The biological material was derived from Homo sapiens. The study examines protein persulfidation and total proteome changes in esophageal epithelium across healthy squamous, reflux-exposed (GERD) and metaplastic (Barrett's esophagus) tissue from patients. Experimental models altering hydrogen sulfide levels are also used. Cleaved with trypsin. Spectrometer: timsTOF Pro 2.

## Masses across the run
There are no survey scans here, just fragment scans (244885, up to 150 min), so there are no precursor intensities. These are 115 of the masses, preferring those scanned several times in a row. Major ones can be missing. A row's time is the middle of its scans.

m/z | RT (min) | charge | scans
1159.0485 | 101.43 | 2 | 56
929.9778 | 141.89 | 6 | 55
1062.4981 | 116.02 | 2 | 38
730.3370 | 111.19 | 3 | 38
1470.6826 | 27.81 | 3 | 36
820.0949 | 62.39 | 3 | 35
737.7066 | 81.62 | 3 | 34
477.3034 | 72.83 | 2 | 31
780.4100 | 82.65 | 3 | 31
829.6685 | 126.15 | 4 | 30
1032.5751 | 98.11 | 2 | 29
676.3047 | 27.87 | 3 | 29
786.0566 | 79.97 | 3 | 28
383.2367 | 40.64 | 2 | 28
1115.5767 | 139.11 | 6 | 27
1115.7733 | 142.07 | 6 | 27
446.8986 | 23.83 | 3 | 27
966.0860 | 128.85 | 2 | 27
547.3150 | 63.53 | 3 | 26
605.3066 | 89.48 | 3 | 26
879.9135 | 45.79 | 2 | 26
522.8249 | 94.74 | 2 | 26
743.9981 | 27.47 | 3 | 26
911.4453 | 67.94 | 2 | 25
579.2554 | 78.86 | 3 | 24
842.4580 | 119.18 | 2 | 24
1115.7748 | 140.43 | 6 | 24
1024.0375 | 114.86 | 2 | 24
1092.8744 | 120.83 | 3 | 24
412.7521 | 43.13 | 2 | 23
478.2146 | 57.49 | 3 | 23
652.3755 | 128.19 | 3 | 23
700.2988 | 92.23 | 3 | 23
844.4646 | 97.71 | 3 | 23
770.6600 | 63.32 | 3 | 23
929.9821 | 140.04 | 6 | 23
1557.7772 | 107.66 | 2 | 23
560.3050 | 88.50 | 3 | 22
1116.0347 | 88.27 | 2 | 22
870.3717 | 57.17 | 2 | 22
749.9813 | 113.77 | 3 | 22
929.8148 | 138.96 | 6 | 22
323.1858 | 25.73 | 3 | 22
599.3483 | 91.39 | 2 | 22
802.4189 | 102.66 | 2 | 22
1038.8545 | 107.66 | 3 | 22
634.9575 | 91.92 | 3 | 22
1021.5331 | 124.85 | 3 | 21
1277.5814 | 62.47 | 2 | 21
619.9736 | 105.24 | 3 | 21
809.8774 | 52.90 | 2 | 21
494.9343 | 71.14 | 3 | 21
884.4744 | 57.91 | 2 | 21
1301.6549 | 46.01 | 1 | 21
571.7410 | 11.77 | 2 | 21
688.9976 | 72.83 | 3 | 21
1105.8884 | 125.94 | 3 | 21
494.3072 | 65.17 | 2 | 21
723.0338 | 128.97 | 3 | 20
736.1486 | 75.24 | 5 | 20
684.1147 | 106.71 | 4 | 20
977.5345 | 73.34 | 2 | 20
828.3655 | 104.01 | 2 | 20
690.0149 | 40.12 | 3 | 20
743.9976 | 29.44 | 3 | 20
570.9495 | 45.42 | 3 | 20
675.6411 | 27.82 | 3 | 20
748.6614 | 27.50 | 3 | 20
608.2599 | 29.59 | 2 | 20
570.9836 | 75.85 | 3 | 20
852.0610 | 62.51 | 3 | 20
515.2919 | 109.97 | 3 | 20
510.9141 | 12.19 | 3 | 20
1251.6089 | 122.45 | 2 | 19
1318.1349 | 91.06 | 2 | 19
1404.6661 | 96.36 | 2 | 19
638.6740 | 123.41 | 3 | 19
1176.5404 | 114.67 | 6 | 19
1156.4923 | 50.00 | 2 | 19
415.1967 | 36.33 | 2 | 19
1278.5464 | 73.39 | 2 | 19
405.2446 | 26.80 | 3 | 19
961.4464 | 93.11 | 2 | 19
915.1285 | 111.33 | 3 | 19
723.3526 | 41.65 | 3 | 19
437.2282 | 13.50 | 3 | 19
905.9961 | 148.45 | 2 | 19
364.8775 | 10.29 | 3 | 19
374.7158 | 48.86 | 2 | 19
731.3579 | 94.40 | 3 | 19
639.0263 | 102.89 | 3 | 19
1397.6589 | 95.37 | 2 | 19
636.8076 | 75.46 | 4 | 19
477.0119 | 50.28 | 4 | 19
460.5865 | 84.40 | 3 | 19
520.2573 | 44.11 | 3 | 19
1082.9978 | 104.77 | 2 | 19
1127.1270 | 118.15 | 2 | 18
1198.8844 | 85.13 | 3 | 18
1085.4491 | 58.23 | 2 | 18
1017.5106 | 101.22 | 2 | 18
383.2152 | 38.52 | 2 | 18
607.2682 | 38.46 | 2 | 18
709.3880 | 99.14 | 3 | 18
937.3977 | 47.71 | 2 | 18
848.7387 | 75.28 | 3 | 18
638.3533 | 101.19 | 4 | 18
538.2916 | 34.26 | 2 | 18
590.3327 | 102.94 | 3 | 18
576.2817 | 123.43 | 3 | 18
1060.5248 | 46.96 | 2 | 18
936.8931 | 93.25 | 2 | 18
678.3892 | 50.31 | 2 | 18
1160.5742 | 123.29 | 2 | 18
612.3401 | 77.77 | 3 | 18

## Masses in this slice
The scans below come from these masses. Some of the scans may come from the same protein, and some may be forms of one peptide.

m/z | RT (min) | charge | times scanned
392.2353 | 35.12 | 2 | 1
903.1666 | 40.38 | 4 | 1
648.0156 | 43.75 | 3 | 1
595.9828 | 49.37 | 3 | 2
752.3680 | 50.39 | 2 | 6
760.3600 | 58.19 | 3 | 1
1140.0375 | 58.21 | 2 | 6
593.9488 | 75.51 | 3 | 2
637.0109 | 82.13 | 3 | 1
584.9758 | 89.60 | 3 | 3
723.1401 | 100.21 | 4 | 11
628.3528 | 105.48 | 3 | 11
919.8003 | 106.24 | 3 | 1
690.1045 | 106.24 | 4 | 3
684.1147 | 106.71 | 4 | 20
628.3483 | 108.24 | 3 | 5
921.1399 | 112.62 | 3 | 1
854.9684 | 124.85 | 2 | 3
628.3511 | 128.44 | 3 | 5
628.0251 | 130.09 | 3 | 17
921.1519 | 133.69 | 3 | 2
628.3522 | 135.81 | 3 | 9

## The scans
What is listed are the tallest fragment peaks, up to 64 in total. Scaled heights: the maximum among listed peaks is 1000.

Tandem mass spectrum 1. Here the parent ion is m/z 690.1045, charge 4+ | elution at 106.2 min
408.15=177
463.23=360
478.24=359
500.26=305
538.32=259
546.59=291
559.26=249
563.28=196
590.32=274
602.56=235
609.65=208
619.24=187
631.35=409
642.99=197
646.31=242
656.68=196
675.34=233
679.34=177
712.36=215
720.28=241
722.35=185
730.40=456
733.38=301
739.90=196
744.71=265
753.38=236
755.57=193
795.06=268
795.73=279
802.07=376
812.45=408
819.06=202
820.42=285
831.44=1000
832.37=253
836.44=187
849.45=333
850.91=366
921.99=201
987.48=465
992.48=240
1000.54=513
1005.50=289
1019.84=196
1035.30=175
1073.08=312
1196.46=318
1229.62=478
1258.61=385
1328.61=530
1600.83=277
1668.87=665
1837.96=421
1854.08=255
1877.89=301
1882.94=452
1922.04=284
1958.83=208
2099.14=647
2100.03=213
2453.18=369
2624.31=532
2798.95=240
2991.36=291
First choice: not identified

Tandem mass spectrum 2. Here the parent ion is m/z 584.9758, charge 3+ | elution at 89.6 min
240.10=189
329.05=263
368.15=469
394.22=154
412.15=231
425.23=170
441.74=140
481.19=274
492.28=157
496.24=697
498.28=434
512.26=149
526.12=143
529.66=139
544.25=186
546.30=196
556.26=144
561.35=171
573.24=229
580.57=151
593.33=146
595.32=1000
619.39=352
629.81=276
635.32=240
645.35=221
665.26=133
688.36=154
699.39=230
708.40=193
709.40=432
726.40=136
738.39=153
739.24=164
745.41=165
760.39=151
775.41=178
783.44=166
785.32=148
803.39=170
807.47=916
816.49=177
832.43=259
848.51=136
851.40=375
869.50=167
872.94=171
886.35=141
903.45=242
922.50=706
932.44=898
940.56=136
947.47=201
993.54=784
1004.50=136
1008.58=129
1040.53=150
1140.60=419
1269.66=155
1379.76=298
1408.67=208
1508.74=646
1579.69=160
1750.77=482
First choice: LLEQEFADVIVKPHD
ID confidence: 99%
From: Cornulin (CRNN, Q9UBG3)
Assignments: 368.15 is y3, 496.24 is y4, 595.32 is y5, 635.32 is y11++, 708.40 is y6, 760.39 is b6, 807.47 is y7, 922.50 is y8, 993.54 is y9, 1140.60 is y10, 1269.66 is y11, 1508.74 is y13-H2O

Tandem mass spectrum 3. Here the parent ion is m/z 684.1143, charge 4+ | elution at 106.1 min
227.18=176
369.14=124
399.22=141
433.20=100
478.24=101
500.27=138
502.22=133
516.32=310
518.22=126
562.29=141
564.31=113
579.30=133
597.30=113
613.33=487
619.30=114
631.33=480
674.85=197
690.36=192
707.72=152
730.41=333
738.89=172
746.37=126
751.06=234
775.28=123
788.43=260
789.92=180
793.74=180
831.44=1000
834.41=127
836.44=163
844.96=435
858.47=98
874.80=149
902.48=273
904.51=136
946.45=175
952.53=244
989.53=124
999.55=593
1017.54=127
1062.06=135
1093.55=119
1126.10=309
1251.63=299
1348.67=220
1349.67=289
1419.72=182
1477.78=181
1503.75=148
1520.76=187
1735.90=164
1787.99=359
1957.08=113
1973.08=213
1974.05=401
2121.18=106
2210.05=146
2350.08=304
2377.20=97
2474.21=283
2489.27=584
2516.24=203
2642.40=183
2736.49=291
Against scan 2, the neutral mass is about 980.52 Da heavier. Moved by the same mass: that scan's y3 to 1348.67 (y12 here), y7 to 1787.99 (y16 here), y9 to 1974.05 (y18 here).
First choice: LLEQEFADVIVKPHDPATVDEVLR
ID confidence: 99%
From: Cornulin (CRNN, Q9UBG3)
Assignments: 227.18 is b2, 399.22 is int(ADVI), 478.24 is int(KPHD), 516.32 is y4, 613.33 is b5, 631.33 is y5, 674.85 is y12++, 707.72 is y19+++, 730.41 is y6, 738.89 is y13++, 788.43 is y14++, 831.44 is y7, 836.44 is y22+++, 844.96 is y15++, 902.48 is y8, 946.45 is b8, 999.55 is y9, 1251.63 is y11, 1348.67 is y12, 1349.67 is y12 isotope, 1787.99 is y16, 1957.08 is y18-NH3, 1974.05 is y18, 2121.18 is y19, 2489.27 is y22-H2O

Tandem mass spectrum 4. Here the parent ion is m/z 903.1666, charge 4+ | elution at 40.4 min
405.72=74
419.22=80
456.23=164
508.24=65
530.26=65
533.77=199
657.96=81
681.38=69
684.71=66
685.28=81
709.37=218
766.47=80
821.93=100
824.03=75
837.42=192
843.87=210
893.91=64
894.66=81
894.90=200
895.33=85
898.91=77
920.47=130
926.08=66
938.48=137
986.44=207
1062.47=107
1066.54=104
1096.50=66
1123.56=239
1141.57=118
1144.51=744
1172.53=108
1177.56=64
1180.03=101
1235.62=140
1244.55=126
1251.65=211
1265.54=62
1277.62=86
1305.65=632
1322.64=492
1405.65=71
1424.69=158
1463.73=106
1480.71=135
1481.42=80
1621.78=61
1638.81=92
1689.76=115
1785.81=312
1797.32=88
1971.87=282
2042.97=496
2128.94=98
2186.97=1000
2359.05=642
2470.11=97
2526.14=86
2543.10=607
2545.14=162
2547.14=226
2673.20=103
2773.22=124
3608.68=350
First choice: unknown

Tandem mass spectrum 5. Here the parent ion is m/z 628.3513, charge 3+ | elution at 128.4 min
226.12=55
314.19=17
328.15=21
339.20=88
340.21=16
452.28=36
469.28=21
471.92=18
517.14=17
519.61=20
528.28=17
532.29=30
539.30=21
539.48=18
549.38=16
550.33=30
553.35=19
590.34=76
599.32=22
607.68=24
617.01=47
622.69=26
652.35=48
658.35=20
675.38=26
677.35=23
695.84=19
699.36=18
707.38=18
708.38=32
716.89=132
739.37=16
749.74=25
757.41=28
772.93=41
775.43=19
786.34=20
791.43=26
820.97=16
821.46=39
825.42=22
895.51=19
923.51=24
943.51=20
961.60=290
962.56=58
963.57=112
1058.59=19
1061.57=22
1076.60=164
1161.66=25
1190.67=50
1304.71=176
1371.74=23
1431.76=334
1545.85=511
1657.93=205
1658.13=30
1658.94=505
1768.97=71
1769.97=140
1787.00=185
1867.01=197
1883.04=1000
First choice: PQLLQNIN(deam)GIIEAFRR
ID confidence: 35%
From: Cornulin (CRNN, Q9UBG3), if the peptide is right
Assignments: 226.12 is b2, 314.19 is y2-NH3, 339.20 is b3, 652.35 is y11++, 677.35 is b6-NH3, 707.38 is y12-H2O++, 772.93 is y13++, 1431.76 is y12, 1657.93 is y14, 1768.97 is y15-NH3, 1769.97 is y15-NH3 isotope, 1883.04 is parent

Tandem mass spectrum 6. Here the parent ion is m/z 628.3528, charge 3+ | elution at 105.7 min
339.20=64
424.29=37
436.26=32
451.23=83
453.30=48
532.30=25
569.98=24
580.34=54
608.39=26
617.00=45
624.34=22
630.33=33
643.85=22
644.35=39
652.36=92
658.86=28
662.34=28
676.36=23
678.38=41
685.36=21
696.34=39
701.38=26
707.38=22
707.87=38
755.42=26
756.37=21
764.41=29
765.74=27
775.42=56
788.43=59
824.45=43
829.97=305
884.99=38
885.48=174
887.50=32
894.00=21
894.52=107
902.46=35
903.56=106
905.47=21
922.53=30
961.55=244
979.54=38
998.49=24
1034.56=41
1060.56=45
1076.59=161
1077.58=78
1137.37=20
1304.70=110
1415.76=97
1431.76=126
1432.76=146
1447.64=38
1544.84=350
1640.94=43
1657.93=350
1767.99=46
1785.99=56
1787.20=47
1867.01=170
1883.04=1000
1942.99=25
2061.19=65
First choice: PQLLQNIN(deam)GIIEAFRR
ID confidence: 98%
From: Cornulin (CRNN, Q9UBG3)
Assignments: 339.20 is b3, 532.30 is y4-NH3, 580.34 is b5, 643.85 is y11-NH3++, 652.36 is y11++, 676.36 is b6-H2O, 678.38 is y5, 707.38 is y12-H2O++, 707.87 is y12-NH3++, 764.41 is y13-NH3++, 884.99 is y15-NH3++, 887.50 is y7-NH3, 905.47 is b8-NH3, 961.55 is y8, 1076.59 is y9, 1431.76 is y12, 1432.76 is y12 isotope, 1544.84 is y13, 1640.94 is y14-NH3, 1657.93 is y14, 1767.99 is y15-H2O, 1785.99 is y15, 1883.04 is parent

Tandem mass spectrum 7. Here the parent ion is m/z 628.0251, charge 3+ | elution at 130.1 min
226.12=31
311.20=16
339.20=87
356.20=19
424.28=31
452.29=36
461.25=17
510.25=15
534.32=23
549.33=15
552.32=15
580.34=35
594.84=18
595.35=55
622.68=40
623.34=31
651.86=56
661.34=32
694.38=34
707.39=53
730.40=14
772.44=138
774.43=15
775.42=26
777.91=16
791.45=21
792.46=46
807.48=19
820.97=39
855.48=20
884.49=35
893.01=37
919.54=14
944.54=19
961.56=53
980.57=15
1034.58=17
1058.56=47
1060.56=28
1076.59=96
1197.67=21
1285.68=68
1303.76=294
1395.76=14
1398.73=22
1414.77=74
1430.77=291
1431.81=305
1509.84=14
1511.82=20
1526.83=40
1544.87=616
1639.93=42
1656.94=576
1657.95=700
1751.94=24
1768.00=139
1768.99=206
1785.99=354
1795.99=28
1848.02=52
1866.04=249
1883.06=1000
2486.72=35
Against scan 6, the neutral mass is about 0.98 Da lighter. The peaks in common include scan 6's b3, b5 and y8. Shifted by that mass, divided by the ion's charge: that scan's y11++ to 651.86, y12 to 1430.77, y14 to 1656.94.
First choice: PQLLQNINGIIEAFRR
ID confidence: 99%
From: Cornulin (CRNN, Q9UBG3)
Assignments: 226.12 is b2, 311.20 is a3, 339.20 is b3, 452.29 is b4, 549.33 is y4, 580.34 is b5, 594.84 is y10++, 651.86 is y11++, 661.34 is y5-NH3, 694.38 is b6, 707.39 is y12-NH3++, 772.44 is y13++, 774.43 is y6-NH3, 791.45 is y6, 807.48 is b7, 884.49 is y15-NH3++, 893.01 is y15++, 944.54 is y8-NH3, 961.56 is y8, 1058.56 is y9-NH3, 1285.68 is y11-NH3, 1430.77 is y12, 1526.83 is y13-NH3, 1639.93 is y14-NH3, 1656.94 is y14, 1657.95 is y14 isotope, 1768.00 is y15-NH3, 1768.99 is y15-NH3 isotope

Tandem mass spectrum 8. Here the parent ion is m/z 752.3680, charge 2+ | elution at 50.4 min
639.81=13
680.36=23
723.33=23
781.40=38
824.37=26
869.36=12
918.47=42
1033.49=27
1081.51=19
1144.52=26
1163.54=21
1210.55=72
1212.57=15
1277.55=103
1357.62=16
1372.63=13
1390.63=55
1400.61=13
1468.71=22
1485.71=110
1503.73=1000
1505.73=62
First choice: LLDEDHTGTVEFK
ID confidence: 99%
From: Cornulin (CRNN, Q9UBG3)
Assignments: 680.36 is y6, 723.33 is b6, 781.40 is y7, 824.37 is b7, 918.47 is y8, 1033.49 is y9, 1081.51 is b10, 1144.52 is y10-H2O, 1210.55 is b11, 1277.55 is y11, 1357.62 is b12, 1372.63 is y12-H2O, 1390.63 is y12, 1503.73 is parent

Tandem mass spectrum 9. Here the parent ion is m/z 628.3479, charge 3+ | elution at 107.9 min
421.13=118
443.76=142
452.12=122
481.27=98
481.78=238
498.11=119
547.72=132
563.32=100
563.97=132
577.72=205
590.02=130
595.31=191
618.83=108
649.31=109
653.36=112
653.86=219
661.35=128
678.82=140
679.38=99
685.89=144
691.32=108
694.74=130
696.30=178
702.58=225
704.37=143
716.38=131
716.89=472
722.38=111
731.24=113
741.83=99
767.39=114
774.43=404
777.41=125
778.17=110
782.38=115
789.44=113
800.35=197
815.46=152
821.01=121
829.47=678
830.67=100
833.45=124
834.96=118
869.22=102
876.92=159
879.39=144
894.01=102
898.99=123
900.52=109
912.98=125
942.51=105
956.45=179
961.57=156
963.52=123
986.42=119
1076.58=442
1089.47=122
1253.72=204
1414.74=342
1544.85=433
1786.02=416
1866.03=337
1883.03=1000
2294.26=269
First choice: unassigned

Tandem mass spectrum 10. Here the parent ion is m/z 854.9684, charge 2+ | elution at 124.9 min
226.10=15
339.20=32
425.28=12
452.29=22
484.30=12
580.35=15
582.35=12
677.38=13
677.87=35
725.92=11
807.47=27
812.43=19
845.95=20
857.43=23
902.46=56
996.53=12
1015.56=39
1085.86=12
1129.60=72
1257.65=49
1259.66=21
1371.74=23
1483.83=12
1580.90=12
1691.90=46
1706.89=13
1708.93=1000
First choice: PQLLQNIN(-nh3)GIIEAFR
ID confidence: 35%
From: Cornulin (CRNN, Q9UBG3), if the peptide is right
Assignments: 339.20 is b3, 452.29 is b4, 580.35 is b5, 807.47 is b7, 902.46 is y8, 1015.56 is y9, 1129.60 is y10, 1257.65 is y11, 1483.83 is y13, 1708.93 is parent

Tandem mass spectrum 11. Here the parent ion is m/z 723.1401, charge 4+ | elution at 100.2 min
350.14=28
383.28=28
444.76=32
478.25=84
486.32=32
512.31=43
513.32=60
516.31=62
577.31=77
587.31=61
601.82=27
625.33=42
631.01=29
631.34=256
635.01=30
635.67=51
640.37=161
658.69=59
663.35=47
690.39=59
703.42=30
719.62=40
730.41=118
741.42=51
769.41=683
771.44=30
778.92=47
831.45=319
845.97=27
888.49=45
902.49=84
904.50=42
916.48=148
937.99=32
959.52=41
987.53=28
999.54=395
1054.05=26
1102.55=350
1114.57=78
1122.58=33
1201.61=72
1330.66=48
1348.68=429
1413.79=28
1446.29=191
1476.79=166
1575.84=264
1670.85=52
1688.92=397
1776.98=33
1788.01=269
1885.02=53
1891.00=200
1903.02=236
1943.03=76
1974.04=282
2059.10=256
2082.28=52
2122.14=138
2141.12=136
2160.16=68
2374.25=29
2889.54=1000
Compared with scan 3, this peptide measures about 156.10 Da heavier. The peaks in common include that scan's y5, y6, y7, y8, y9, y12, y16 and y18. Moved by the same mass: scan 3's b2 to 383.28 (b3 here), b5 to 769.41 (b6 here), b8 to 1102.55 (b9 here).
First choice: RLLEQEFADVIVKPHDPATVDEVLR
ID confidence: 99%
From: Cornulin (CRNN, Q9UBG3)
Assignments: 350.14 is int(PHD), 383.28 is b3, 512.31 is b4, 516.31 is y4, 631.01 is b16+++, 631.34 is y5, 635.01 is y17+++, 640.37 is b5, 658.69 is y18+++, 663.35 is b17+++, 730.41 is y6, 741.42 is a6, 769.41 is b6, 771.44 is b13++, 831.45 is y7, 888.49 is b15++, 902.49 is y8, 916.48 is b7, 959.52 is a8, 987.53 is b8, 999.54 is y9, 1102.55 is b9, 1114.57 is y10, 1201.61 is b10, 1330.66 is y12-H2O, 1348.68 is y12, 1413.79 is b12, 1476.79 is y13, 1575.84 is y14, 1688.92 is y15, 1788.01 is y16, 1885.02 is y17-H2O, 1891.00 is b16, 1903.02 is y17, 1974.04 is y18, 2059.10 is b18, 2160.16 is b19, 2374.25 is b21, 2889.54 is parent

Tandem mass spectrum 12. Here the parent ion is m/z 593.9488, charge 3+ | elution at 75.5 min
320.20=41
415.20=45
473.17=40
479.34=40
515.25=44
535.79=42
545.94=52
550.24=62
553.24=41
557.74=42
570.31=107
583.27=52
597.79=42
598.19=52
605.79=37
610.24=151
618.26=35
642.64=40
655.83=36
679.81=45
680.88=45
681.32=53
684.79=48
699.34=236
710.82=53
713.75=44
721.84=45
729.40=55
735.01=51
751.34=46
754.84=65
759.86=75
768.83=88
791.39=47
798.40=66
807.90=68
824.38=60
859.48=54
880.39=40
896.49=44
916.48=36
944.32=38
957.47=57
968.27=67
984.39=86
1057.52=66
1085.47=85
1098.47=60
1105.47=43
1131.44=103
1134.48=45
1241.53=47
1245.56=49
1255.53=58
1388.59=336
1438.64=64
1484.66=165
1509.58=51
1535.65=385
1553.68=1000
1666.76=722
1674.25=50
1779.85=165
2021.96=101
Relative to scan 8, this peptide measures about 276.10 Da heavier. Recurring here: scan 8's b7. Shifted by that mass: that scan's y7 to 1057.52 (y9 here), y11 to 1553.68 (y13 here), y12 to 1666.76 (y14 here).
First choice: LLDEDHTGTVEFKEF
ID confidence: 99%
From: Cornulin (CRNN, Q9UBG3)
Assignments: 597.79 is y10++, 605.79 is b11++, 681.32 is y5-H2O, 699.34 is y5, 710.82 is y12-H2O++, 768.83 is y13-NH3++, 798.40 is y6, 824.38 is b7, 1057.52 is y9, 1438.64 is y12, 1535.65 is y13-H2O, 1553.68 is y13, 1666.76 is y14, 1779.85 is parent

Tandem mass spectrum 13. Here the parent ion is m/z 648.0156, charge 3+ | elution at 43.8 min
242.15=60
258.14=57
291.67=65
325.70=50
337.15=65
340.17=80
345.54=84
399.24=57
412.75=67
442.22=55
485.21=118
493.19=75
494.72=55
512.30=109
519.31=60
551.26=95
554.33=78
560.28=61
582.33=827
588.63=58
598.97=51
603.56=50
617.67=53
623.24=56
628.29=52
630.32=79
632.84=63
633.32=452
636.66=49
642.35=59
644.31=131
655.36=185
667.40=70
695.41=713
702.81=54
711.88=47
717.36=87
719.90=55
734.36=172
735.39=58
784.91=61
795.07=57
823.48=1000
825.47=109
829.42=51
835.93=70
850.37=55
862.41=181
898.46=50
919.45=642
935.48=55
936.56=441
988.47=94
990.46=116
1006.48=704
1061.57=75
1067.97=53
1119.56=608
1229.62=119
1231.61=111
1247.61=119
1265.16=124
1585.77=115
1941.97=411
First choice: RISPQIQLSGQTEQTQK
ID confidence: 99%
From: Cornulin (CRNN, Q9UBG3)
Assignments: 242.15 is int(QI), 258.14 is y2-NH3, 291.67 is b5++, 512.30 is b9++, 560.28 is y10++, 582.33 is b5, 633.32 is y5, 642.35 is parent-NH3+++, 655.36 is b12++, 695.41 is b6, 734.36 is y6, 784.91 is y14-NH3++, 823.48 is b7, 862.41 is y7, 898.46 is b16++, 919.45 is y8, 936.56 is b8, 988.47 is y9-H2O, 1006.48 is y9, 1119.56 is y10, 1229.62 is y11-H2O, 1247.61 is y11

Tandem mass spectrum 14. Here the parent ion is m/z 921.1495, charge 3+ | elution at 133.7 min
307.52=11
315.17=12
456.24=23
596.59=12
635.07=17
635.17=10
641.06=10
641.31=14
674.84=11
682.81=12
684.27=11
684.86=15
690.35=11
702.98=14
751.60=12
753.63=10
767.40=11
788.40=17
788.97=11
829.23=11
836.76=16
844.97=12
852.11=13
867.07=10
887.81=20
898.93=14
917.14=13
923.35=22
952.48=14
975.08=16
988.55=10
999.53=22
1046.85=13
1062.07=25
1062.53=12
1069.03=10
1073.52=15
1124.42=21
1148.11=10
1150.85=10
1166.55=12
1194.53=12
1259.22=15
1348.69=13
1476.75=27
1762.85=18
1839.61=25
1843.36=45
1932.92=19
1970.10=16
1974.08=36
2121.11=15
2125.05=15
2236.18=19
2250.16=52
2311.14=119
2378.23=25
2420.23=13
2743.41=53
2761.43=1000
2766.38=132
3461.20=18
First choice: (fo)-LLEQEFADVIVKPHDPATVDEVLR
ID confidence: 35%
From: Cornulin (CRNN, Q9UBG3), if the peptide is right
Assignments: 641.31 is b5, 674.84 is y12++, 788.40 is b6, 844.97 is y15++, 999.53 is y9, 1073.52 is b9, 1348.69 is y12, 1974.08 is y18, 2121.11 is y19, 2250.16 is y20, 2378.23 is y21, 2761.43 is parent

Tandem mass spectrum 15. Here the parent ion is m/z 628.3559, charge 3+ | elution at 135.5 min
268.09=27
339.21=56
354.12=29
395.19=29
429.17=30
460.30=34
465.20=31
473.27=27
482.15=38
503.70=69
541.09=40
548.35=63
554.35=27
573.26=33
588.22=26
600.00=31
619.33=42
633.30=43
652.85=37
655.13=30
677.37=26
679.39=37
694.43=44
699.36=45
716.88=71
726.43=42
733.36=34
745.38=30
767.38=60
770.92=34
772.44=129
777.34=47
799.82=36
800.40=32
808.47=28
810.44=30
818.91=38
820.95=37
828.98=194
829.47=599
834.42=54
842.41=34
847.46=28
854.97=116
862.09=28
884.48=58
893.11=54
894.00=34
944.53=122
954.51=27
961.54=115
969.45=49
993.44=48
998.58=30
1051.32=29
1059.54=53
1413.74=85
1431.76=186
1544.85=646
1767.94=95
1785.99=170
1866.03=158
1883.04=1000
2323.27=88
First choice: PQLLQNINGIIEAFRR isolated at M+1
ID confidence: 15%
Also possible: PQLLQNIN(deam)GIIEAFRR (15%)
From: Cornulin (CRNN, Q9UBG3), if the peptide is right
Assignments (top candidate): 677.37 is b6-NH3, 772.44 is y13++, 828.98 is y14++, 829.47 is y14++ isotope, 944.53 is y8-NH3, 961.54 is y8, 1413.74 is y12-NH3

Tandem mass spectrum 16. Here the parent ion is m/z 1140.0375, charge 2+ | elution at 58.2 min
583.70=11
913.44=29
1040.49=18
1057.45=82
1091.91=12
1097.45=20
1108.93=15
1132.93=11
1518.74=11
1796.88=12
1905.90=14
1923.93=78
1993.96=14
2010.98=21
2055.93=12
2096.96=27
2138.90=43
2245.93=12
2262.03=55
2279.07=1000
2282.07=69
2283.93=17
First choice: GQNRPGVQTQGQATGSAWVSSY
ID confidence: 55%
From: Cornulin (CRNN, Q9UBG3), if the peptide is right
Assignments: 1040.49 is b21-H2O++, 1905.90 is b19-H2O, 1923.93 is b19, 1993.96 is b20-NH3, 2010.98 is b20, 2279.07 is parent

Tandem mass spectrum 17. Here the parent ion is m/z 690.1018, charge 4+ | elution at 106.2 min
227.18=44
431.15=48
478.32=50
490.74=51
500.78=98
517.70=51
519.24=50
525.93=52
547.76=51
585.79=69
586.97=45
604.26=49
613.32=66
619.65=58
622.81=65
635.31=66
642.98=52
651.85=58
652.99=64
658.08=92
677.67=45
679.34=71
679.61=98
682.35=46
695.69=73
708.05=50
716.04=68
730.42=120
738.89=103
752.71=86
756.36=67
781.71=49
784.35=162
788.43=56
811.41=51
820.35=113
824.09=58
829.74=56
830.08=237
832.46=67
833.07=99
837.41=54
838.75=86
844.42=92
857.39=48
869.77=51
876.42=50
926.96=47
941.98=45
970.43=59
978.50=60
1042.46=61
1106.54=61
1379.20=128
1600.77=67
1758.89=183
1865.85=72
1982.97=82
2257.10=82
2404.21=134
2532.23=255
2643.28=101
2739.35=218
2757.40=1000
First choice: LLEQEFADVIVKPHDPATVDEVLR with an aluminium ion in place of three protons (+23.958 Da) (unlocalised)
ID confidence: 40%
From: Cornulin (CRNN, Q9UBG3), if the peptide is right
Assignments: 227.18 is b2, 586.97 is b15+++, 642.98 is b17+++, 730.42 is y6, 738.89 is y13++, 756.36 is a6, 784.35 is b6, 788.43 is y14++, 824.09 is b22+++, 844.42 is y22+++, 970.43 is b8, 1758.89 is b15

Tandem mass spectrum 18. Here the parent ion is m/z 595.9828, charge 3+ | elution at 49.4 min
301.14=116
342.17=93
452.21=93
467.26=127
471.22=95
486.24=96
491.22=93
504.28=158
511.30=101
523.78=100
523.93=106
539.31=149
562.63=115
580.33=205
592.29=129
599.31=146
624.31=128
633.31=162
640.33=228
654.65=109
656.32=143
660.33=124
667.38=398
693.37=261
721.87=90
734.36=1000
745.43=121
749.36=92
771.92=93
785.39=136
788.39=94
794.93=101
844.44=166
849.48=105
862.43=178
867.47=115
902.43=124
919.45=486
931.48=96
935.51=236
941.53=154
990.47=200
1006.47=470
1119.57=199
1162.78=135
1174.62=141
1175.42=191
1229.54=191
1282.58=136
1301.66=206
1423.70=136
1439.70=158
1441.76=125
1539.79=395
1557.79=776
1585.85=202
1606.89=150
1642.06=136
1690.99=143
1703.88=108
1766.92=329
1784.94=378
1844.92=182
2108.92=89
Relative to scan 13, this peptide measures about 156.10 Da lighter. The peaks in common include scan 13's y5, y6, y7, y8, y9 and y10. Moved by the same mass: that scan's b7 to 667.38 (b6 here).
First choice: ISPQIQLSGQTEQTQK
ID confidence: 99%
From: Cornulin (CRNN, Q9UBG3)
Assignments: 504.28 is y4, 624.31 is y11++, 633.31 is y5, 667.38 is b6, 734.36 is y6, 849.48 is b8-H2O, 862.43 is y7, 902.43 is y8-NH3, 919.45 is y8, 1006.47 is y9, 1119.57 is y10, 1585.85 is y14

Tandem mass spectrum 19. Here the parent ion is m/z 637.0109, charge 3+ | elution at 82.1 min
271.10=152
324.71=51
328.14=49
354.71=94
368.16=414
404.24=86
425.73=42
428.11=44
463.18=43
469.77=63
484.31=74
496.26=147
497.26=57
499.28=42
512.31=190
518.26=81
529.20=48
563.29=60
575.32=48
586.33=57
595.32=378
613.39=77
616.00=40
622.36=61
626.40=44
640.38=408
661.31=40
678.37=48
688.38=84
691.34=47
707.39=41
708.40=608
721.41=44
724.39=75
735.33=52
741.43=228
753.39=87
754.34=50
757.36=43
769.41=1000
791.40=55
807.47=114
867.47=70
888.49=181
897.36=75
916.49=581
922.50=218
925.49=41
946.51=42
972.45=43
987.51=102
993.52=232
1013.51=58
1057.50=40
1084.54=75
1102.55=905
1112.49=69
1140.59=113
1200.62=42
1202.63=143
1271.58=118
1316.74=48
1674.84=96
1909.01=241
Against scan 2, this peptide measures about 156.11 Da heavier. Shared peaks include that scan's y3, y5, y6, y7, y8, y9 and y10. Shifted by that mass: scan 2's b6 to 916.49 (b7 here).
First choice: RLLEQEFADVIVKPHD
ID confidence: 99%
From: Cornulin (CRNN, Q9UBG3)
Assignments: 271.10 is y2, 354.71 is y6++, 368.16 is y3, 404.24 is y7++, 496.26 is y4, 512.31 is b4, 595.32 is y5, 622.36 is b5-H2O, 640.38 is b5, 707.39 is b12++, 708.40 is y6, 741.43 is a6, 769.41 is b6, 807.47 is y7, 888.49 is b15++, 916.49 is b7, 922.50 is y8, 987.51 is b8, 993.52 is y9, 1084.54 is b9-H2O, 1102.55 is b9, 1140.59 is y10, 1909.01 is parent

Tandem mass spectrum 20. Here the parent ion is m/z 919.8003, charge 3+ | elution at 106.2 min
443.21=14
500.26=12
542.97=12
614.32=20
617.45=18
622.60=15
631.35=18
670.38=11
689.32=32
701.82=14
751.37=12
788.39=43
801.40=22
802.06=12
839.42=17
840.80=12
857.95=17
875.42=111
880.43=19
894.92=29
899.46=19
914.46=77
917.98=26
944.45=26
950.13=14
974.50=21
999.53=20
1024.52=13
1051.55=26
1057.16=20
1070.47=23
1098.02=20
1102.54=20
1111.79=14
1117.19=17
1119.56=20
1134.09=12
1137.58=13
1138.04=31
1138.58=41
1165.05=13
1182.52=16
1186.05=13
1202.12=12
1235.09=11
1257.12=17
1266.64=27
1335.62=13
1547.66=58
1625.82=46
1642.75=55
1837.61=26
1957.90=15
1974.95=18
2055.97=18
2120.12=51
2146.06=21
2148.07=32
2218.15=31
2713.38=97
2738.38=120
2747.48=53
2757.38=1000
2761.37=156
First choice: LLEQEFADVIVKPHDPATVDEVLR with an aluminium ion in place of three protons (+23.958 Da) (unlocalised)
ID confidence: 40%
From: Cornulin (CRNN, Q9UBG3), if the peptide is right
Assignments: 614.32 is y5-NH3, 631.35 is y5, 801.40 is y21+++, 999.53 is y9, 1137.58 is y20++, 1186.05 is b21++, 1257.12 is y22-H2O++

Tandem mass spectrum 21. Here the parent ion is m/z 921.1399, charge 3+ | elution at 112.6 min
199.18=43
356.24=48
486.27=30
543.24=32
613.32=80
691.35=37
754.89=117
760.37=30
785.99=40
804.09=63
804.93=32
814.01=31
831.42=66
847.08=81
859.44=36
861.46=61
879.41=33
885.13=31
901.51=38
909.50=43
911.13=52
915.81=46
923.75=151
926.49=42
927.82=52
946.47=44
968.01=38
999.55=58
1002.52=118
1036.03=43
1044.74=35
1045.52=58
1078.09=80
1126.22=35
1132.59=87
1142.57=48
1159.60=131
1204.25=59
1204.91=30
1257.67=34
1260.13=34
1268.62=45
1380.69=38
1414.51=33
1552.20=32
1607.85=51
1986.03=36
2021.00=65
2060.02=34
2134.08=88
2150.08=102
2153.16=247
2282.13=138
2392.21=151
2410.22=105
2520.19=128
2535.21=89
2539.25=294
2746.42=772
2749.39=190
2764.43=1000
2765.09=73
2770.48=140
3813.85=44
First choice: none found

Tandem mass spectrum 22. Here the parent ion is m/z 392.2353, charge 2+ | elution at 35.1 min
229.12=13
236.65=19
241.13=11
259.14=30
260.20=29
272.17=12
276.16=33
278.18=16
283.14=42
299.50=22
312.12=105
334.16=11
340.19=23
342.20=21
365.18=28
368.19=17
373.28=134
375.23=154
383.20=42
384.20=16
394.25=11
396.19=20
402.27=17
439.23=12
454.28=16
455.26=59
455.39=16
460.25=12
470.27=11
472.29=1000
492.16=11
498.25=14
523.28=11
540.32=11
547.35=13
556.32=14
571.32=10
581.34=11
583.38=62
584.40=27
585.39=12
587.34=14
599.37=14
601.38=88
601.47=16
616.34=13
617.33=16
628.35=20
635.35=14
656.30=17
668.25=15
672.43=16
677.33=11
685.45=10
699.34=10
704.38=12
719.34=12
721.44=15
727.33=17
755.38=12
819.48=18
First choice: (pyro)-QAEVLIK
ID confidence: 95%
From: Centriolin (CNTRL, Q7Z7A1)
Assignments: 312.12 is b3, 373.28 is y3, 583.38 is y5-H2O, 601.38 is y5, 672.43 is y6

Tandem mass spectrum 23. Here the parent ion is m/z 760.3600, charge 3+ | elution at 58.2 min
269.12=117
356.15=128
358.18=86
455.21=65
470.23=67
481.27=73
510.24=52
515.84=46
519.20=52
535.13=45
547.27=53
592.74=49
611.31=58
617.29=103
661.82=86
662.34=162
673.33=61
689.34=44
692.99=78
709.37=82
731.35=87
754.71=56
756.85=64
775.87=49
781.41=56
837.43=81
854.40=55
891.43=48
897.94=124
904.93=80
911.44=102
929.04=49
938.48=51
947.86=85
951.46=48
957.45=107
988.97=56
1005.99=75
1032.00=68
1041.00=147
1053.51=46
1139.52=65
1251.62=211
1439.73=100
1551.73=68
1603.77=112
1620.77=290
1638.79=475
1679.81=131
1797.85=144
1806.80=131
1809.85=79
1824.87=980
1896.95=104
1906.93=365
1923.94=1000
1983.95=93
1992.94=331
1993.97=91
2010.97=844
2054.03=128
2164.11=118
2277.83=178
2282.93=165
First choice: GQNRPGVQTQGQATGSAWVSSY
ID confidence: 90%
From: Cornulin (CRNN, Q9UBG3)
Assignments: 356.15 is y3, 455.21 is y4, 611.31 is int(PGVQTQ), 661.82 is b13++, 709.37 is b7, 775.87 is b16-NH3++, 837.43 is b8, 938.48 is b9, 957.45 is y9, 1005.99 is b20++, 1041.00 is b21-NH3++, 1139.52 is y11-NH3, 1251.62 is b12, 1620.77 is b17-H2O, 1638.79 is b17, 1806.80 is y18-NH3, 1824.87 is b18, 1906.93 is b19-NH3, 1923.94 is b19, 1992.94 is b20-H2O, 1993.97 is b20-NH3, 2010.97 is b20

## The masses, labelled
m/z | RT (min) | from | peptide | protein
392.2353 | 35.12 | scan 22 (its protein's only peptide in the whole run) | (pyro)-QAEVLIK | CNTRL (rests on one peptide)
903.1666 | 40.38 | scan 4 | not assigned | -
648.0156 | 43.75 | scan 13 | RISPQIQLSGQTEQTQK | CRNN
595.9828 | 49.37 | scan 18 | ISPQIQLSGQTEQTQK | CRNN
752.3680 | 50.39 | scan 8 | LLDEDHTGTVEFK | CRNN
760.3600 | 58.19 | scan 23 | GQNRPGVQTQGQATGSAWVSSY | CRNN
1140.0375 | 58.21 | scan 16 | GQNRPGVQTQGQATGSAWVSSY (uncertain) | CRNN, if the peptide is right
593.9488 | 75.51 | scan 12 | LLDEDHTGTVEFKEF | CRNN
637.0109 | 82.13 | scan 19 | RLLEQEFADVIVKPHD | CRNN
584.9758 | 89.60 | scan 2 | LLEQEFADVIVKPHD | CRNN
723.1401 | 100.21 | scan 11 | RLLEQEFADVIVKPHDPATVDEVLR | CRNN
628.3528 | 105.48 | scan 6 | PQLLQNIN(deam)GIIEAFRR | CRNN
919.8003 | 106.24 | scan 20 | LLEQEFADVIVKPHDPATVDEVLR plus an aluminium ion in place of three protons (+23.958 Da), site not determined (only a guess) | CRNN, if the peptide is right
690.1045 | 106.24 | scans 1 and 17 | LLEQEFADVIVKPHDPATVDEVLR plus an aluminium ion in place of three protons (+23.958 Da), site not determined (only a guess) | CRNN, if the peptide is right
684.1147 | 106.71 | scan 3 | LLEQEFADVIVKPHDPATVDEVLR | CRNN
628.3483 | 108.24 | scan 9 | not assigned | -
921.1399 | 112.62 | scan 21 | not assigned | -
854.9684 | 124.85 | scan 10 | PQLLQNIN(-nh3)GIIEAFR (only a guess) | CRNN, if the peptide is right
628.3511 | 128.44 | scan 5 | PQLLQNIN(deam)GIIEAFRR (only a guess) | CRNN, if the peptide is right
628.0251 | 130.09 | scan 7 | PQLLQNINGIIEAFRR | CRNN
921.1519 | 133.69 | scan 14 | (fo)-LLEQEFADVIVKPHDPATVDEVLR (only a guess) | CRNN, if the peptide is right
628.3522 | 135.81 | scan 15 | PQLLQNINGIIEAFRR isolated at M+1 (only a guess) | CRNN, if the peptide is right

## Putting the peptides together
- Scans 2, 3, 6, 7, 8, 11, 12, 13, 18, 19 and 23: 10 peptides of Cornulin (CRNN, Q9UBG3). These scans cover residues 2-17, 35-74, 146-167 and 178-194 of its 495 residues. Scans 5, 10, 14, 15, 16, 17 and 20 may belong here too.